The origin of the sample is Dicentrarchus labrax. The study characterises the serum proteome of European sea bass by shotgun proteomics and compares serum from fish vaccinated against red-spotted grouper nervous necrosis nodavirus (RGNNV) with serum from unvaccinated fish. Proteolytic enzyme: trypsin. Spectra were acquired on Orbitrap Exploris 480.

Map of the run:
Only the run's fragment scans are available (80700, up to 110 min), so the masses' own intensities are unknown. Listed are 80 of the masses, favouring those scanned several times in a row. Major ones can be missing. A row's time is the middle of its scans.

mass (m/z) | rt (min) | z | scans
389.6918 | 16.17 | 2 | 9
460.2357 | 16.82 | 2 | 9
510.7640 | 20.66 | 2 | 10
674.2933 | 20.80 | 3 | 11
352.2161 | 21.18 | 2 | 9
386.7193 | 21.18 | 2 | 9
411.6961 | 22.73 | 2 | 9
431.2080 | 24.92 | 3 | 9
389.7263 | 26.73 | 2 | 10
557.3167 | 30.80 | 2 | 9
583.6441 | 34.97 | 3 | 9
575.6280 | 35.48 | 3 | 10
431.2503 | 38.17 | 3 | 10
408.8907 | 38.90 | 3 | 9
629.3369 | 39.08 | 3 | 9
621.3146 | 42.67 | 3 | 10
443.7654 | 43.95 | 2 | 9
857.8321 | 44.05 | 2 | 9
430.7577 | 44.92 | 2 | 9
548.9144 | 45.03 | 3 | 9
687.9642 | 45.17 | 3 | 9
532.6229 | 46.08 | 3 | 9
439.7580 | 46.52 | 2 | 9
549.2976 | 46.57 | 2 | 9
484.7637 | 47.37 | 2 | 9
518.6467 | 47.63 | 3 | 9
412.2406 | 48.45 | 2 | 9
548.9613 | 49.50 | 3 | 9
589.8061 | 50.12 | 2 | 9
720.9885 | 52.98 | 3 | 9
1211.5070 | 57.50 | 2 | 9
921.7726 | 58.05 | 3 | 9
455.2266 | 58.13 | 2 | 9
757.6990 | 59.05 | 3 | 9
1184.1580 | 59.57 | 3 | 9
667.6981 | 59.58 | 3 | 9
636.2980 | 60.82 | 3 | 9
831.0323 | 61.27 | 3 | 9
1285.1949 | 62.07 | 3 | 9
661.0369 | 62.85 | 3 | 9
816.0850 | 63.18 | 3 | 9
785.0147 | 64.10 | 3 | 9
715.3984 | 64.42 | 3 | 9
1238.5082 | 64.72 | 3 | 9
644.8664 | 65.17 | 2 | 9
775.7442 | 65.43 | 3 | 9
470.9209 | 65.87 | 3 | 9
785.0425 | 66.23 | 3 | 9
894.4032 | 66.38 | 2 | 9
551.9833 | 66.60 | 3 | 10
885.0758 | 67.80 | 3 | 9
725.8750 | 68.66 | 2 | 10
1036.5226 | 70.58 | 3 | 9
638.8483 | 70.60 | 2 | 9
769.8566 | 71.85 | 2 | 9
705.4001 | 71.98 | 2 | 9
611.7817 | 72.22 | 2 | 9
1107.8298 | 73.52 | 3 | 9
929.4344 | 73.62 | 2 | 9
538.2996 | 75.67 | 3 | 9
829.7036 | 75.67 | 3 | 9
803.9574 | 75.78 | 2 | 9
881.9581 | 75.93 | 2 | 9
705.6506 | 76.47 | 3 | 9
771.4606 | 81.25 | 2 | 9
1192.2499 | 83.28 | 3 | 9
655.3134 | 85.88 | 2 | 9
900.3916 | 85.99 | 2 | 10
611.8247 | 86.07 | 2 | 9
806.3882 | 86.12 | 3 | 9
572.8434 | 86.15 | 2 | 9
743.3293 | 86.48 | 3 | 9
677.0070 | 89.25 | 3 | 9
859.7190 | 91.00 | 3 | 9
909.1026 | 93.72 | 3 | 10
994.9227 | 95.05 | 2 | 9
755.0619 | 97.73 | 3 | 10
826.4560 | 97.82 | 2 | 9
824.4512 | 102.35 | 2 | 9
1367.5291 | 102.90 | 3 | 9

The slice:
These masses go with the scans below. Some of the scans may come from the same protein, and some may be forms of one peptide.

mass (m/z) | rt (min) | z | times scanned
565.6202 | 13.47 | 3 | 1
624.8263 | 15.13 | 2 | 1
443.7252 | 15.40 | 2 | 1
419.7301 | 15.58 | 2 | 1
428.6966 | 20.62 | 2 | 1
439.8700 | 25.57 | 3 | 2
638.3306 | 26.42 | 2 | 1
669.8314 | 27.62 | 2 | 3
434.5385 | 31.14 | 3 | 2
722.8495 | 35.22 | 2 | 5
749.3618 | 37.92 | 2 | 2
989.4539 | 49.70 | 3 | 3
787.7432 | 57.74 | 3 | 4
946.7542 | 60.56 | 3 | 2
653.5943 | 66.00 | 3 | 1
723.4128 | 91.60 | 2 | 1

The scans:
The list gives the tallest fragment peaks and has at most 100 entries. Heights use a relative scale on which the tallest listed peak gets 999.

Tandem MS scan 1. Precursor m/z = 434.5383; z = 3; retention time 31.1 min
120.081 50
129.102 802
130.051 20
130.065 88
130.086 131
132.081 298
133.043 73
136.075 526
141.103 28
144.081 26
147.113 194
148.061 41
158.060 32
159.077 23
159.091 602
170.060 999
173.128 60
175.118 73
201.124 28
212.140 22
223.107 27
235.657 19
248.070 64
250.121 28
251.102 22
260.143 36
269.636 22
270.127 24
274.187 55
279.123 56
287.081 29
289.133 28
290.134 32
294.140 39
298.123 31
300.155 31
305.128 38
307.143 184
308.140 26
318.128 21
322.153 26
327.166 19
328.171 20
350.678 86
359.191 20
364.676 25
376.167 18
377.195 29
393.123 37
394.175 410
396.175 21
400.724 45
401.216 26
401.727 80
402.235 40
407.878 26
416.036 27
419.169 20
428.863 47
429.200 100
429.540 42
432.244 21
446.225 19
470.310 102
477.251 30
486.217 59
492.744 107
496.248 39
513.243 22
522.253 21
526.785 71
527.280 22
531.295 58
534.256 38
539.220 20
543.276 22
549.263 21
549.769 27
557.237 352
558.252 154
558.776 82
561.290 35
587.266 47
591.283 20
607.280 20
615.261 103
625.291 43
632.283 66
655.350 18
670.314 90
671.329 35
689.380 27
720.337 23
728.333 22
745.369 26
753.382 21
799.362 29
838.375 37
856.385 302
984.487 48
Explained peaks:
129.102  y1-H2O+
130.086  y1-NH3+
133.043  immonium C(cam)
136.075  immonium Y
147.113  y1+
159.091  immonium W
223.107  YS-CO internal
248.070  SC[Carbamidomethyl] internal
251.102  YS internal
260.143  MK internal
279.123  y4++
289.133  y2-H2O+
290.134  a2+
300.155  GEL internal
307.143  y2+
318.128  b2+
364.676  b6-NH3++
376.167  y3-H2O+
394.175  y3+
428.863  precursor-NH3+++
429.200  b3-NH3+
446.225  b3+
486.217  b4-NH3+
492.744  y8++
549.263  y9-H2O++
549.769  y9-H2O++ M+1
557.237  y4+
615.261  b5-NH3+
632.283  b5+
745.369  b6+
799.362  y6+
838.375  y7-H2O+
856.385  y7+
984.487  y8+
Putative peptide: WMKGELYSC[Carbamidomethyl]K
Probability: 99%
Close rivals: none
Source protein: Ig-like domain-containing protein (A0A8P4G3R1)

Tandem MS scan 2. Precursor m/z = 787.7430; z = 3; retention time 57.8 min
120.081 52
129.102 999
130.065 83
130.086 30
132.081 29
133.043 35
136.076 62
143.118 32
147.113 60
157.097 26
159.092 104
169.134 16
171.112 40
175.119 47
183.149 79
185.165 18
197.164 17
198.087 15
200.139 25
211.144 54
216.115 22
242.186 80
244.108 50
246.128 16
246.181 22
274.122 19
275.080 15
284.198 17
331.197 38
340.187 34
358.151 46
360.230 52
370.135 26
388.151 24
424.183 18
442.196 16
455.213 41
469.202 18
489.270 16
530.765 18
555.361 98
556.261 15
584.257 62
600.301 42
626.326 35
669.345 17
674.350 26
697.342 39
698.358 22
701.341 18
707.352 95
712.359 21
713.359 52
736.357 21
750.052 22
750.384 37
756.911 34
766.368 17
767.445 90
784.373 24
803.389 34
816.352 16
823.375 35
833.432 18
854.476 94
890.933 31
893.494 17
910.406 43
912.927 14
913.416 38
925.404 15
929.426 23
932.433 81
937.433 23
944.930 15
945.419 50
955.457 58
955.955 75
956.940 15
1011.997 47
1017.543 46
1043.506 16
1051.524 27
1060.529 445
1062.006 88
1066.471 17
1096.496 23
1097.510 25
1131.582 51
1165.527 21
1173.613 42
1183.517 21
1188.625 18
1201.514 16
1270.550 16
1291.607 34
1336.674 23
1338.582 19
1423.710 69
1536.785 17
Explained peaks: no ion series assigned
Putative peptide: no reliable match

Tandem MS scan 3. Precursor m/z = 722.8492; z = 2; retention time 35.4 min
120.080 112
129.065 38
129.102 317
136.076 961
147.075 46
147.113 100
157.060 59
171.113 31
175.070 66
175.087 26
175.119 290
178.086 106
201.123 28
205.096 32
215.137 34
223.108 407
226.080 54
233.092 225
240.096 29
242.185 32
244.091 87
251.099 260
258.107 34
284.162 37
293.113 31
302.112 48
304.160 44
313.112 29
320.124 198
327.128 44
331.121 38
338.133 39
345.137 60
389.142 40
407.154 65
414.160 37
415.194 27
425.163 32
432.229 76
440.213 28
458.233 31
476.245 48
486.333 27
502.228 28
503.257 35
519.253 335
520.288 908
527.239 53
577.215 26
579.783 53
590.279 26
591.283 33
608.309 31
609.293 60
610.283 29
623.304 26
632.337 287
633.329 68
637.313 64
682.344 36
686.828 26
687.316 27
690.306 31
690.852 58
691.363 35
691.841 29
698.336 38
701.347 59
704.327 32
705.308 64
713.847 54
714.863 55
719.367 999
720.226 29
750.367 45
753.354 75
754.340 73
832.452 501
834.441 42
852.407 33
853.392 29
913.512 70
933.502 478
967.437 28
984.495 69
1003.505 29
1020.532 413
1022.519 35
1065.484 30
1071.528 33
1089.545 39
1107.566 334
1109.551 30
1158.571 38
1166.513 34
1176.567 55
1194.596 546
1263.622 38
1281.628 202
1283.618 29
Explained peaks:
136.076  immonium Y
147.075  SS-CO internal
157.060  SS-H2O internal
175.070  SS internal
175.119  y1+
201.123  LS internal
215.137  TL internal
223.108  a2+
233.092  b2-H2O+
240.096  QE-H2O internal
258.107  QE internal
304.160  y2+
320.124  b3-H2O+
338.133  b3+
407.154  b4-H2O+
415.194  y3-NH3+
425.163  b4+
502.228  y4-NH3+
519.253  y4+
632.337  y5+
713.847  precursor-H2O++
719.367  y6+
832.452  y7+
933.502  y8+
1003.505  y9-NH3+
1020.532  y9+
1089.545  y10-H2O+
1107.566  y10+
1194.596  y11+
1263.622  y12-H2O+
1281.628  y12+
Putative peptide: YSSSSTLSLSQER
Probability: 99%
Close rivals: none
Source protein: Ig-like domain-containing protein (A0A8P4G3R1)

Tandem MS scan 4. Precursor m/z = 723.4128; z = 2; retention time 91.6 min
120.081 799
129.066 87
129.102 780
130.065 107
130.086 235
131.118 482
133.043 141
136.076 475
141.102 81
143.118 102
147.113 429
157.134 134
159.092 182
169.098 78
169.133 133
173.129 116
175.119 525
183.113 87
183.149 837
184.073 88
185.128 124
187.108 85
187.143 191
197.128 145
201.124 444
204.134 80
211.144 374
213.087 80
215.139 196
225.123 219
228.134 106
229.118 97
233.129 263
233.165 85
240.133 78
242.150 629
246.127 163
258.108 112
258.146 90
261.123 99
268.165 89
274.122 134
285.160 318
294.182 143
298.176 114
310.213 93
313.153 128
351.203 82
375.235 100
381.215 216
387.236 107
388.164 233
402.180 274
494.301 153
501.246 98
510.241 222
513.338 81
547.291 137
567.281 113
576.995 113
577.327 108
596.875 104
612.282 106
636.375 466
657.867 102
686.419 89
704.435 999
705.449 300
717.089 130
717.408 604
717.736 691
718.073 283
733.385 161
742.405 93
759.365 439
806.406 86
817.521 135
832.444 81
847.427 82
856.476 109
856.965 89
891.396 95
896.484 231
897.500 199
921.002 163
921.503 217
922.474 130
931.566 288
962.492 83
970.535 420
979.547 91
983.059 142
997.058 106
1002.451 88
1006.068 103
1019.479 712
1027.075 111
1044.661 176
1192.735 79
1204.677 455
Explained peaks:
120.081  immonium F
129.102  y1-H2O+
130.086  y1-NH3+
133.043  immonium C(cam)
147.113  y1+
225.123  b2-NH3+
242.150  b2+
294.182  y2+
381.215  y3+
388.164  C[Carbamidomethyl]LN internal
402.180  b3+
494.301  y4+
612.282  b5-NH3+
657.867  y11-H2O++
686.419  y6-H2O+
704.435  y6+
817.521  y7+
931.566  y8+
1044.661  y9+
1204.677  y10+
Putative peptide: LQC[Carbamidomethyl]LNIPILSFK
Probability: 99%
Close rivals: none
Source protein: trypsin (A0A8C4D7U5)

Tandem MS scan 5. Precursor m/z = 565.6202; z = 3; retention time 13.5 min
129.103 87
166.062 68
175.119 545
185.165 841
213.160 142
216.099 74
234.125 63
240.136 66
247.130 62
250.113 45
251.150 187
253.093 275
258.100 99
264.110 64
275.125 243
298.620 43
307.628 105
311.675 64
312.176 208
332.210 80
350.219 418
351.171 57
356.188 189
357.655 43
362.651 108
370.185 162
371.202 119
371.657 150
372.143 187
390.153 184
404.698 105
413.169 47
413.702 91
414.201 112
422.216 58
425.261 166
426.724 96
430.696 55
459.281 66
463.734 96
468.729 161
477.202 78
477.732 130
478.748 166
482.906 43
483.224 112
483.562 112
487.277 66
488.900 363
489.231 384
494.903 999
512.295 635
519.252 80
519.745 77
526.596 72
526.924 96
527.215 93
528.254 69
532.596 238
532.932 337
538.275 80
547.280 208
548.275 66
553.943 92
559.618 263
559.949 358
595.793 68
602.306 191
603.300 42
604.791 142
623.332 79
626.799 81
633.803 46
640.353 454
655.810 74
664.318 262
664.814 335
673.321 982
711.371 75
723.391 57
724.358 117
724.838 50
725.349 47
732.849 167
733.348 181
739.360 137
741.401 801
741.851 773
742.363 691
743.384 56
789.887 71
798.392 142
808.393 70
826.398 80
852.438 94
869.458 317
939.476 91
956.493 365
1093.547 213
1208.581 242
Explained peaks:
175.119  y1+
185.165  a2+
213.160  b2+
216.099  SQ internal
247.130  HH-CO internal
251.150  LH internal
253.093  HD internal
275.125  HH internal
311.675  y5-H2O++
312.176  y2+
332.210  b3-H2O+
350.219  b3+
370.185  b6++
371.202  y6++
390.153  HHD internal
404.698  b7-H2O++
413.702  b7++
425.261  y3+
426.724  y7-NH3++
459.281  a4+
468.729  b8-H2O++
477.732  b8++
478.748  y8++
487.277  b4+
494.903  y12+++
512.295  y4+
519.252  b9-H2O++
519.745  b9-NH3++
527.215  HHDH internal
528.254  b9++
532.596  y13+++
532.932  y13+++ M+1
538.275  y9-H2O++
547.280  y9++
559.618  precursor-H2O+++
559.949  precursor-NH3+++
595.793  y10-H2O++
602.306  b5+
604.791  y10++
623.332  y5-NH3+
626.799  b11-H2O++
640.353  y5+
664.318  y11-H2O++
664.814  y11-NH3++
673.321  y11++
711.371  a6+
723.391  y6-H2O+
732.849  y12-H2O++
733.348  y12-H2O++ M+1
739.360  b6+
741.401  y6+
741.851  y12++
789.887  y13-NH3++
798.392  y13++
808.393  b7-H2O+
826.398  b7+
852.438  y7-NH3+
869.458  y7+
939.476  y8-NH3+
956.493  y8+
1093.547  y9+
1208.581  y10+
Putative peptide: VLHHDHSQTQSLHR
Probability: 99%
Close rivals: none
Source protein: Ig-like domain-containing protein (A0A8P4G3R1)

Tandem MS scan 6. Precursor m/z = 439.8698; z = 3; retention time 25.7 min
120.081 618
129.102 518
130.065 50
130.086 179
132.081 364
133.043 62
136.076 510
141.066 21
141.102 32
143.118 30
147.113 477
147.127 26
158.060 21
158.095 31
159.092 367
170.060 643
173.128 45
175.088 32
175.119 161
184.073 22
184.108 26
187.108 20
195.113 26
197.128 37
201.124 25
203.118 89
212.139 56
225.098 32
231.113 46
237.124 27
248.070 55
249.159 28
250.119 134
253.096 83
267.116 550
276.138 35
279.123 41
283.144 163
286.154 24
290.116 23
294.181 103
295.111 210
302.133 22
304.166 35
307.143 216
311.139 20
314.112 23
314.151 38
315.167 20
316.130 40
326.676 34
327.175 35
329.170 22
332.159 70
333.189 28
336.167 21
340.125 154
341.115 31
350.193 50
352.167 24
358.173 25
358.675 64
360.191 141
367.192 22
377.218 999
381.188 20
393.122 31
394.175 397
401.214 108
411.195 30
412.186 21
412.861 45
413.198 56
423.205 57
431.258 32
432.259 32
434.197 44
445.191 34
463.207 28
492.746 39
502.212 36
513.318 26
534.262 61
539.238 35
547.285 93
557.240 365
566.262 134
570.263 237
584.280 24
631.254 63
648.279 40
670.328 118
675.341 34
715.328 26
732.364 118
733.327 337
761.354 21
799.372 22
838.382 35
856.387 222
Against scan 1, this peptide measures about 15.99 Da heavier. Recurring here: that scan's y1+, y2+, y3+, y4+, y4++, y6+, y7+ and y8++. Moved by the same mass: that scan's b5+ to 648.279, b6+ to 761.354.
Explained peaks:
129.102  y1-H2O+
130.086  y1-NH3+
133.043  immonium C(cam)
136.076  immonium Y
147.113  y1+
159.092  immonium W
279.123  y4++
290.116  y2-NH3+
307.143  y2+
315.167  KGE internal
316.130  b5-NH3++
381.188  b6++
394.175  y3+
434.197  precursor-NH3+++
445.191  b3-NH3+
492.746  y8++
502.212  b4-NH3+
534.262  y9-CH4SO++
557.240  y4+
566.262  y9++
584.280  b5-CH4SO+
631.254  b5-NH3+
648.279  b5+
670.328  y5+
761.354  b6+
799.372  y6+
838.382  y7-H2O+
856.387  y7+
Putative peptide: WM[Oxidation]KGELYSC[Carbamidomethyl]K
Probability: 99%
Close rivals: none
Source protein: Ig-like domain-containing protein (A0A8P4G3R1)

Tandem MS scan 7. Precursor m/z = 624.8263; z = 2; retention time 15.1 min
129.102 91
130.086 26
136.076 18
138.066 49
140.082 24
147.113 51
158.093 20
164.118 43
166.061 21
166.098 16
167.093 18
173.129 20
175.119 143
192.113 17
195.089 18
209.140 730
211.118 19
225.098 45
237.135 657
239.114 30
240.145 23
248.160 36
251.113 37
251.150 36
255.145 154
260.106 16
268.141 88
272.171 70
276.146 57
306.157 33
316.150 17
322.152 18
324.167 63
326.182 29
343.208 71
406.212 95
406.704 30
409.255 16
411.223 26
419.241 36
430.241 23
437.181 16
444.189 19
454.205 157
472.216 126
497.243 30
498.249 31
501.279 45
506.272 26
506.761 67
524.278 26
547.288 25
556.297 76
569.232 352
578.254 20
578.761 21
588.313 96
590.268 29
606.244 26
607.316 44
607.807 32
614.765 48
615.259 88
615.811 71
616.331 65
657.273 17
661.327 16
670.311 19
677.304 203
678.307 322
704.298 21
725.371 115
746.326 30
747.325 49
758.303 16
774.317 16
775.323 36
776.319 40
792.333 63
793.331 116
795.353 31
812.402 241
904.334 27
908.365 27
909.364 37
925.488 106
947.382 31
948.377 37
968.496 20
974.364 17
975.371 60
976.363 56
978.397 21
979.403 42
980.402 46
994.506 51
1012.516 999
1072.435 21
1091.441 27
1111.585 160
Explained peaks:
158.093  y1-NH3+
175.119  y1+
209.140  a2+
225.098  SH internal
237.135  b2+
306.157  b3-H2O+
324.167  b3+
326.182  y3-NH3+
343.208  y3+
406.704  y8++
419.241  b4-H2O+
498.249  y10-NH3++
501.279  y5+
506.272  b5-H2O+
506.761  y10++
524.278  b5+
547.288  y11-H2O++
556.297  y11++
588.313  y6+
725.371  y7+
812.402  y8+
925.488  y9+
994.506  y10-H2O+
1012.516  y10+
1111.585  y11+
Putative peptide: HVSISHSGTPAR
Probability: 98%
Close rivals: none
Source protein: Ig-like domain-containing protein (A0A8C4FBT1)

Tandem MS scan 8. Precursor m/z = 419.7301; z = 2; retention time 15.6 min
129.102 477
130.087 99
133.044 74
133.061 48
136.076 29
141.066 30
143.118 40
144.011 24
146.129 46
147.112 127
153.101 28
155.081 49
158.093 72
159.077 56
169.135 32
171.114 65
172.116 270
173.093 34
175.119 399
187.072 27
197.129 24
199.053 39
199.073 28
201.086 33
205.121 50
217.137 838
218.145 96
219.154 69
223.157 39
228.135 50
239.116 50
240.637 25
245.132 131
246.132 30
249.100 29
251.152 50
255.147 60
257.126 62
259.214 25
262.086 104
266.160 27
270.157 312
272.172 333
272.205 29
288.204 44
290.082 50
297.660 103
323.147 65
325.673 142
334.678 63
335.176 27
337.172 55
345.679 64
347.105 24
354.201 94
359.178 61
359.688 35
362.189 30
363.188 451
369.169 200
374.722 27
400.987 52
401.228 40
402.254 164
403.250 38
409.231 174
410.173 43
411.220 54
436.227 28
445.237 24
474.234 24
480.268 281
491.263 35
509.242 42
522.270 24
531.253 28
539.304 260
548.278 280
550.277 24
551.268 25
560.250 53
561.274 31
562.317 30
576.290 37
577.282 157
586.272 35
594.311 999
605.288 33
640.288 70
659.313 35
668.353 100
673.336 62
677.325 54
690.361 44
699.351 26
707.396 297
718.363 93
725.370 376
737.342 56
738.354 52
Explained peaks:
143.118  a2+
153.101  b2-H2O+
158.093  y1-NH3+
171.114  b2+
175.119  y1+
270.157  y4++
288.204  y2+
325.673  y5-H2O++
334.678  y5++
363.188  y6++
411.220  precursor-NH3++
539.304  y4+
668.353  y5+
725.370  y6+
Putative peptide: LGEHNIR
Probability: 85%
Close rivals: none
Source protein: trypsin (A0A8C4D7U5)
Likely interfering peptide: MLNAHPR, charge 2, m/z 419.72; its peaks: b2+ 245.132, y2+ 272.172, b3+ 359.178, y3+ 409.231, y4+ 480.268, y5+ 594.311, y6+ 707.396

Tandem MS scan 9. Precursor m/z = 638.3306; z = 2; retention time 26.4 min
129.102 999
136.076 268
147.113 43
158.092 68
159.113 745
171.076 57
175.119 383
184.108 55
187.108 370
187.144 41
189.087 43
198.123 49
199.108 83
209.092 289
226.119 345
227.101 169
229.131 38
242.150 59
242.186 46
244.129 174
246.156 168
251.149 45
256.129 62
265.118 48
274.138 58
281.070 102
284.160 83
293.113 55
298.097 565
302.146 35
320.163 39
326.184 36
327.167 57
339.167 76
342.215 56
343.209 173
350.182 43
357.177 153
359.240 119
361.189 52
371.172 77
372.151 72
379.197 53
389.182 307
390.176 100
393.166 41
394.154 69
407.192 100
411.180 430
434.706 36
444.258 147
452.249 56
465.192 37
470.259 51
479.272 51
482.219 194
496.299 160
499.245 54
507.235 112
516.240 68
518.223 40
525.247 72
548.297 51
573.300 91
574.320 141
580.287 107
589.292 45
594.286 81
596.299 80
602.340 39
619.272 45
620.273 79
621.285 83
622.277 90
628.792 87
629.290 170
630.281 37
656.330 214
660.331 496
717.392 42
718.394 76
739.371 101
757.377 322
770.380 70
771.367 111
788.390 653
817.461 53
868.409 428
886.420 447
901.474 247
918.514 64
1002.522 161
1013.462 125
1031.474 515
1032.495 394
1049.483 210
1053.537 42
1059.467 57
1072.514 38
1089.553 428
Explained peaks:
158.092  y1-NH3+
159.113  a2+
175.119  y1+
187.108  b2+
229.131  y2-NH3+
246.156  y2+
256.129  b3-H2O+
274.138  b3+
326.184  y3-NH3+
343.209  y3+
357.177  b4-H2O+
444.258  y4+
470.259  b5-H2O+
573.300  y5+
660.331  y6+
770.380  y7-H2O+
771.367  y7-NH3+
788.390  y7+
901.474  y8+
1002.522  y9+
1089.553  y10+
Putative peptide: SVSTLQSETPAR
Probability: 99%
Close rivals: none
Source protein: Ig-like domain-containing protein (A0A8P4KRX9)

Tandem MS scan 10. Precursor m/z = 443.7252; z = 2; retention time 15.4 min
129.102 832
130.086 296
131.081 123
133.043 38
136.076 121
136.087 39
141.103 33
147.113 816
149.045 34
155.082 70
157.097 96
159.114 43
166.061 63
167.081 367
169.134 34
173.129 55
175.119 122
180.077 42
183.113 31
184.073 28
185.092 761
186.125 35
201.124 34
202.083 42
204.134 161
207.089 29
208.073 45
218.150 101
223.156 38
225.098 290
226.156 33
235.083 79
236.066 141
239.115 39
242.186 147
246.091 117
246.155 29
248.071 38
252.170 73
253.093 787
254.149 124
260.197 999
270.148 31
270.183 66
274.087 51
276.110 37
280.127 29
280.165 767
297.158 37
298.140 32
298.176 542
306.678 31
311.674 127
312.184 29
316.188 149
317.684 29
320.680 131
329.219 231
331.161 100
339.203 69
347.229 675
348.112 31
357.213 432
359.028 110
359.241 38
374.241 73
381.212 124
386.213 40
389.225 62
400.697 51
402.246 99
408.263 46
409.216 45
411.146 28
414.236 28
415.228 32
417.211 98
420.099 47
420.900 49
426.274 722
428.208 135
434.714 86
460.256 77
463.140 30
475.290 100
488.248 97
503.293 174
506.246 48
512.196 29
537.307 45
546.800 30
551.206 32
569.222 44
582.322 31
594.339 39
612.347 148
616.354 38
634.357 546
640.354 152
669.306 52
Explained peaks:
129.102  y1-H2O+
130.086  y1-NH3+
136.076  immonium Y
147.113  y1+
201.124  y2-NH3+
218.150  y2+
225.098  a2+
235.083  b2-H2O+
253.093  b2+
254.149  PGV internal
317.684  y6++
381.212  y3+
386.213  y7++
417.211  PGVY internal
434.714  precursor-H2O++
488.248  PGVYA internal
506.246  b5+
537.307  y5+
634.357  y6+
669.306  b6+
Putative peptide: DHPGVYAK
Probability: 99%
Close rivals: none
Source protein: trypsin (A0A8C4D7U5)

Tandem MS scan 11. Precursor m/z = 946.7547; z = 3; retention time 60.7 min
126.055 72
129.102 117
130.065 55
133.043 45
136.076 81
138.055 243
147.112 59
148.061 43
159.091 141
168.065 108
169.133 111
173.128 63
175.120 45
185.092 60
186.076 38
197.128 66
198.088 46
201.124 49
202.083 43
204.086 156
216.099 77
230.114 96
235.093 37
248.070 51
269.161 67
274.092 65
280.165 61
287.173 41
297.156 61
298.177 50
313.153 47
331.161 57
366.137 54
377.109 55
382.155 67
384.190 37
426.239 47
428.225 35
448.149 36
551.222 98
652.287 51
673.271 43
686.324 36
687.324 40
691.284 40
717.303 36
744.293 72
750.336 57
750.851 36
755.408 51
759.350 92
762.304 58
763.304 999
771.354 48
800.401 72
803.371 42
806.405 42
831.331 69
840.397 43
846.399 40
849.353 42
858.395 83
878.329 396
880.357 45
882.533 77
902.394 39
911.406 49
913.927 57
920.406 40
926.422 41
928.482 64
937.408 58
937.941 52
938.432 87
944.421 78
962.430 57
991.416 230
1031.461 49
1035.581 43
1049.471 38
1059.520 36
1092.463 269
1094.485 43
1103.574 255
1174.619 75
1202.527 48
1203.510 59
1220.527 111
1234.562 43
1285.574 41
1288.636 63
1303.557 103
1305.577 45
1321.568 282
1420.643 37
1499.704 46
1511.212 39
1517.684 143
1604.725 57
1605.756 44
Explained peaks:
133.043  immonium C(cam)
148.061  y1+
169.133  PV-CO internal
173.128  SL-CO internal
185.092  SP internal
197.128  PV internal
198.088  b3-H2O+
201.124  SL internal
216.099  b3+
230.114  TQ internal
235.093  y2+
248.070  SC[Carbamidomethyl] internal
280.165  PVT-H2O internal
297.156  b4-H2O+
298.177  PVT internal
313.153  QSP internal
331.161  TQT internal
377.109  y3-H2O+
382.155  y6++
384.190  b5-H2O+
426.239  PVTQ internal
448.149  SC[Carbamidomethyl]EA internal
551.222  y4+
652.287  y11-H2O++
673.271  b7-H2O+
691.284  b7+
744.293  b8-H2O+
750.336  y13-H2O++
759.350  y13++
762.304  b8+
763.304  y6+
831.331  b9-H2O+
849.353  b9+
858.395  y15-NH3++
878.329  y7+
944.421  b10-H2O+
962.430  b10+
991.416  y8+
1031.461  b11-H2O+
1049.471  b11+
1092.463  y9+
1202.527  y10-H2O+
1203.510  y10-NH3+
1220.527  y10+
1234.562  b13+
1303.557  b14-H2O+
1321.568  b14+
1420.643  y12+
1499.704  b16-H2O+
1517.684  b16+
1604.725  y14+
Putative peptide: AGSVSC[Carbamidomethyl]EASLSGQSPVTQTLDPDRC[Carbamidomethyl]SE
Probability: 99%
Close rivals: none
Source protein: Ig-like domain-containing protein (A0A8P4KRX9)

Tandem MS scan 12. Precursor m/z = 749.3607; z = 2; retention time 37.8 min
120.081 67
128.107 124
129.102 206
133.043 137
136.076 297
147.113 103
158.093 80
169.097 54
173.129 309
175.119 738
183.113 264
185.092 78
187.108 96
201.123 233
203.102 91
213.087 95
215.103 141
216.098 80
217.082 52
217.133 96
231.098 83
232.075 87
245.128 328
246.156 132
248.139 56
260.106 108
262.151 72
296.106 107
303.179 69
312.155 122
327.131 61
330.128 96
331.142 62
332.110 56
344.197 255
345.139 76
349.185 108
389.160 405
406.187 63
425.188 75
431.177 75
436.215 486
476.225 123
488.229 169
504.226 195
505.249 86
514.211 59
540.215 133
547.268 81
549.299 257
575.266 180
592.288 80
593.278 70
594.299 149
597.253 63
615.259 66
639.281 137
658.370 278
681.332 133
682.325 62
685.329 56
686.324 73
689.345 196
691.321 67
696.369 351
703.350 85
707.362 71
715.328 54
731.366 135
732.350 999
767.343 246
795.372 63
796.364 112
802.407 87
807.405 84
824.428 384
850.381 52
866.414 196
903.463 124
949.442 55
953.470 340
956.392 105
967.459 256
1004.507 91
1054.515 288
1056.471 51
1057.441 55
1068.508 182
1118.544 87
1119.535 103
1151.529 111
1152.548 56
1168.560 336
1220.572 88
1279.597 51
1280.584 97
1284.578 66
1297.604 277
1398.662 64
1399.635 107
Explained peaks:
120.081  immonium F
158.093  y1-NH3+
173.129  a2+
175.119  y1+
183.113  b2-H2O+
201.123  b2+
262.151  y2+
312.155  b3-H2O+
327.131  TEN-H2O internal
345.139  TEN internal
349.185  y3+
436.215  y4+
549.299  y5+
691.321  y12-NH3++
696.369  y6+
807.405  y7-NH3+
824.428  y7+
953.470  y8+
1054.515  y9+
1151.529  y10-NH3+
1168.560  y10+
1279.597  y11-H2O+
1280.584  y11-NH3+
1297.604  y11+
1398.662  y12+
Putative peptide: VTENTEQFISSSR
Probability: 99%
Close rivals: none
Source protein: trypsin (A0A8C4D7U5)

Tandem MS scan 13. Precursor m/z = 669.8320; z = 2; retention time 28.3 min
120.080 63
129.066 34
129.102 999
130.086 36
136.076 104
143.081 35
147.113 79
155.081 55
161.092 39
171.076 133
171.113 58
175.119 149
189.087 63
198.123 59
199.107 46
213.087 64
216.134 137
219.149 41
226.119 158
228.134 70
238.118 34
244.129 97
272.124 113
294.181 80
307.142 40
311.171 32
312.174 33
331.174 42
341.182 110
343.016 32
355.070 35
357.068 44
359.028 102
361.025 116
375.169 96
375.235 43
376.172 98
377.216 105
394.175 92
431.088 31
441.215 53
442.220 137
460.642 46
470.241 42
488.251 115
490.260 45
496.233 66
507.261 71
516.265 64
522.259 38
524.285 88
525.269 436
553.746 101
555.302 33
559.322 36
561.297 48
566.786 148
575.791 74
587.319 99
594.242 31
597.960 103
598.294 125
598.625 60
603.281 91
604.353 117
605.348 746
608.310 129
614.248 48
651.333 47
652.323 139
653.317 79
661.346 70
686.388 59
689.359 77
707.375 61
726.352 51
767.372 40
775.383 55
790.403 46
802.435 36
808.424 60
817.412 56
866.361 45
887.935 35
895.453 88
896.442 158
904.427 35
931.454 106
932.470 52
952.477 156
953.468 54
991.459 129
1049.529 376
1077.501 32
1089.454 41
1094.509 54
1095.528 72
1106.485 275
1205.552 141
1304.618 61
Explained peaks:
129.102  y1-H2O+
130.086  y1-NH3+
147.113  y1+
161.092  a2+
171.076  b2-H2O+
189.087  b2+
272.124  b3-H2O+
307.142  y2+
394.175  y3+
507.261  y4+
516.265  y10-H2O++
525.269  y10++
566.786  y11-H2O++
575.791  y11++
608.310  y5+
689.359  y6-H2O+
707.375  y6+
808.424  y7+
895.453  y8+
952.477  y9+
1049.529  y10+
Putative peptide: TSTPGSTVTISC[Carbamidomethyl]K
Probability: 99%
Close rivals: none
Source protein: Ig-like domain-containing protein (A0A8P4KRX9)
Likely interfering peptide: GSVYNQQADSIR, charge 2, m/z 669.33; its peaks: y1+ 175.119, b3+ 244.129, y3+ 375.235, y4+ 490.260, y5+ 561.297, y7+ 817.412, y8+ 931.454

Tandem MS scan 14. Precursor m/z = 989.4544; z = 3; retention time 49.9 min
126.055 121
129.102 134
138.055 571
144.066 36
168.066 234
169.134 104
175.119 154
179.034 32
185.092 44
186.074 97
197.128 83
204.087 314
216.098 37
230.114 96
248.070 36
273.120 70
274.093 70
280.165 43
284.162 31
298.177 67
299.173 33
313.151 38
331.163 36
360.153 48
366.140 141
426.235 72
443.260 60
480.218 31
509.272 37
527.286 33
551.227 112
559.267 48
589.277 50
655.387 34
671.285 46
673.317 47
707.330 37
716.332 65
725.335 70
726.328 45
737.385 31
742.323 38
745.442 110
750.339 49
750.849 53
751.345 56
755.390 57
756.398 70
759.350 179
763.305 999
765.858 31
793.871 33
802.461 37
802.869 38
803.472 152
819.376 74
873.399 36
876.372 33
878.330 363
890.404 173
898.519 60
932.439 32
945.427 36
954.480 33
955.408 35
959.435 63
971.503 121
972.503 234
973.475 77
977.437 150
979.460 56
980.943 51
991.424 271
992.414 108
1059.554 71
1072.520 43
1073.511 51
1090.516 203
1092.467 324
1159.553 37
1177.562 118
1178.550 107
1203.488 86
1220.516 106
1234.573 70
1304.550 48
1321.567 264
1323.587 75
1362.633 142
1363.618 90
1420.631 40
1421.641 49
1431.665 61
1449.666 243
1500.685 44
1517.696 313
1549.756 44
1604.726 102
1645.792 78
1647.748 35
Relative to scan 11, this peptide measures about 128.10 Da heavier. Shared peaks include that scan's y6+, y7+, y8+, y9+, y10+, y12+, y13++ and y14+. Shifted by that mass: that scan's b7+ to 819.376 (b8+ here), b8+ to 890.404 (b9+ here), b9+ to 977.437 (b10+ here), b10+ to 1090.516 (b11+ here), b11+ to 1177.562 (b12+ here).
Explained peaks:
169.134  PV-CO internal
185.092  SP internal
197.128  PV internal
216.098  QS internal
230.114  TQ internal
248.070  SC[Carbamidomethyl] internal
273.120  SGQ internal
280.165  PVT-H2O internal
284.162  SPV internal
298.177  PVT internal
313.151  QSP internal
331.163  TQT internal
360.153  SGQS internal
426.235  b5-NH3+
443.260  b5+
480.218  b10-H2O++
527.286  PVTQT internal
551.227  y4+
589.277  b12++
673.317  b14-NH3++
716.332  b15-H2O++
725.335  b15++
750.339  y13-H2O++
750.849  y13-NH3++
751.345  y13-NH3++ M+1
759.350  y13++
763.305  y6+
793.871  y14-H2O++
802.869  y14++
819.376  b8+
878.330  y7+
890.404  b9+
959.435  b10-H2O+
977.437  b10+
979.460  b20-H2O++
991.424  y8+
1072.520  b11-H2O+
1073.511  b11-NH3+
1090.516  b11+
1092.467  y9+
1159.553  b12-H2O+
1177.562  b12+
1203.488  y10-NH3+
1220.516  y10+
1234.573  b13+
1304.550  y11-NH3+
1321.567  y11+
1362.633  b14+
1420.631  y12+
1421.641  y12+ M+1
1431.665  b15-H2O+
1449.666  b15+
1500.685  y13-NH3+
1517.696  y13+
1604.726  y14+
1645.792  b17+
Putative peptide: KAGSVSC[Carbamidomethyl]EASLSGQSPVTQTLDPDRC[Carbamidomethyl]SE
Probability: 99%
Close rivals: none
Source protein: Ig-like domain-containing protein (A0A8P4KRX9)

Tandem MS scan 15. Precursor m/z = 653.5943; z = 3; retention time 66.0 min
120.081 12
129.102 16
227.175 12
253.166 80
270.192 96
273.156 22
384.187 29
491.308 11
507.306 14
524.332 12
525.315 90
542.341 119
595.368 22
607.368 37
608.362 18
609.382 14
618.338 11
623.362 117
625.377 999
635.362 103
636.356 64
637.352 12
Explained peaks: no ion series assigned
Putative peptide: no confident match

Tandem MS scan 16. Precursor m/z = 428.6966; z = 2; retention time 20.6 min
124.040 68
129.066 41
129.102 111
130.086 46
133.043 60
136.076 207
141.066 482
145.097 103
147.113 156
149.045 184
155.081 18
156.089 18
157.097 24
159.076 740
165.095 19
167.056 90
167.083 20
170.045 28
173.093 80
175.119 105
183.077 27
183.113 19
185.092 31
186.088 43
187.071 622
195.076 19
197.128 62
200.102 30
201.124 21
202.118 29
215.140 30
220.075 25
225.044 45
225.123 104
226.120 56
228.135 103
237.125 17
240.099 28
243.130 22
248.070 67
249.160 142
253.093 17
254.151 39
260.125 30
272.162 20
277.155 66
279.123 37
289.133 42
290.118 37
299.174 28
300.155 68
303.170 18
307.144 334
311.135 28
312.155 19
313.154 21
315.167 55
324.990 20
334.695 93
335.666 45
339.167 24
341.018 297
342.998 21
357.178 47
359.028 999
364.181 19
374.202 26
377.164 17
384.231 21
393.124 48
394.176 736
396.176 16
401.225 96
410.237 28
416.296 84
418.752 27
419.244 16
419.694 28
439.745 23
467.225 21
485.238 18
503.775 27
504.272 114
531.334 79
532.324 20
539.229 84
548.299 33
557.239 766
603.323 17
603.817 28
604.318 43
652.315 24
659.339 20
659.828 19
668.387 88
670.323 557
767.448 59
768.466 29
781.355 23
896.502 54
Against scan 1, this peptide measures about 445.21 Da lighter. Shared peaks include that scan's y1+, y2+, y3+, y4+ and y4++. Moved by the same mass: scan 1's b5+ to 187.071 (b2+ here), b6+ to 300.155 (b3+ here).
Explained peaks:
129.102  y1-H2O+
130.086  y1-NH3+
133.043  immonium C(cam)
136.076  immonium Y
147.113  y1+
159.076  a2+
187.071  b2+
220.075  SC[Carbamidomethyl]-CO internal
248.070  SC[Carbamidomethyl] internal
249.160  LY-CO internal
272.162  a3+
277.155  LY internal
279.123  y4++
289.133  y2-H2O+
290.118  y2-NH3+
300.155  b3+
307.144  y2+
335.666  y5++
394.176  y3+
419.694  precursor-H2O++
539.229  y4-H2O+
557.239  y4+
652.315  y5-H2O+
670.323  y5+
781.355  y6-H2O+
Putative peptide: GELYSC[Carbamidomethyl]K
Probability: 98%
Close rivals: none
Source protein: Ig-like domain-containing protein (A0A8P4G3R1)

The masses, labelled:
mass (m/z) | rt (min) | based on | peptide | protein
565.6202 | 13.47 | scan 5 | VLHHDHSQTQSLHR | Ig-like domain-containing protein (A0A8P4G3R1)
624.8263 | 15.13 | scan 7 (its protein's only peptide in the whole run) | HVSISHSGTPAR | Ig-like domain-containing protein (A0A8C4FBT1) (rests on one peptide)
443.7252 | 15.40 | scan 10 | DHPGVYAK | trypsin (A0A8C4D7U5)
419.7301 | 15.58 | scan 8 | LGEHNIR | trypsin (A0A8C4D7U5)
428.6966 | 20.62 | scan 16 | GELYSC[Carbamidomethyl]K | Ig-like domain-containing protein (A0A8P4G3R1)
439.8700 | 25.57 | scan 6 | WM[Oxidation]KGELYSC[Carbamidomethyl]K | Ig-like domain-containing protein (A0A8P4G3R1)
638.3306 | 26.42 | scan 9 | SVSTLQSETPAR | Ig-like domain-containing protein (A0A8P4KRX9)
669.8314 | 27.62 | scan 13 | TSTPGSTVTISC[Carbamidomethyl]K | Ig-like domain-containing protein (A0A8P4KRX9)
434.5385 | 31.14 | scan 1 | WMKGELYSC[Carbamidomethyl]K | Ig-like domain-containing protein (A0A8P4G3R1)
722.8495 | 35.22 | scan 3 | YSSSSTLSLSQER | Ig-like domain-containing protein (A0A8P4G3R1)
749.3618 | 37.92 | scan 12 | VTENTEQFISSSR | trypsin (A0A8C4D7U5)
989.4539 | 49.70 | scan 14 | KAGSVSC[Carbamidomethyl]EASLSGQSPVTQTLDPDRC[Carbamidomethyl]SE | Ig-like domain-containing protein (A0A8P4KRX9)
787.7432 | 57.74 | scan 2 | unassigned | -
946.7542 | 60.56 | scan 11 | AGSVSC[Carbamidomethyl]EASLSGQSPVTQTLDPDRC[Carbamidomethyl]SE | Ig-like domain-containing protein (A0A8P4KRX9)
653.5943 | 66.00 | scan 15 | unassigned | -
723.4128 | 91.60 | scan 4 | LQC[Carbamidomethyl]LNIPILSFK | trypsin (A0A8C4D7U5)

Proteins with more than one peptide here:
- Scans 1, 3, 5, 6 and 16: 4 peptides of Ig-like domain-containing protein (A0A8P4G3R1). These scans cover residues 199-235 of its 240 residues.
- Scans 4, 8, 10 and 12: 4 peptides of trypsin (A0A8C4D7U5). These scans cover residues 70-89, 154-165 and 220-227 of its 241 residues.
- Scans 9, 11, 13 and 14: 4 peptides of Ig-like domain-containing protein (A0A8P4KRX9). These scans cover residues 32-44, 76-87 and 217-244 of its 244 residues.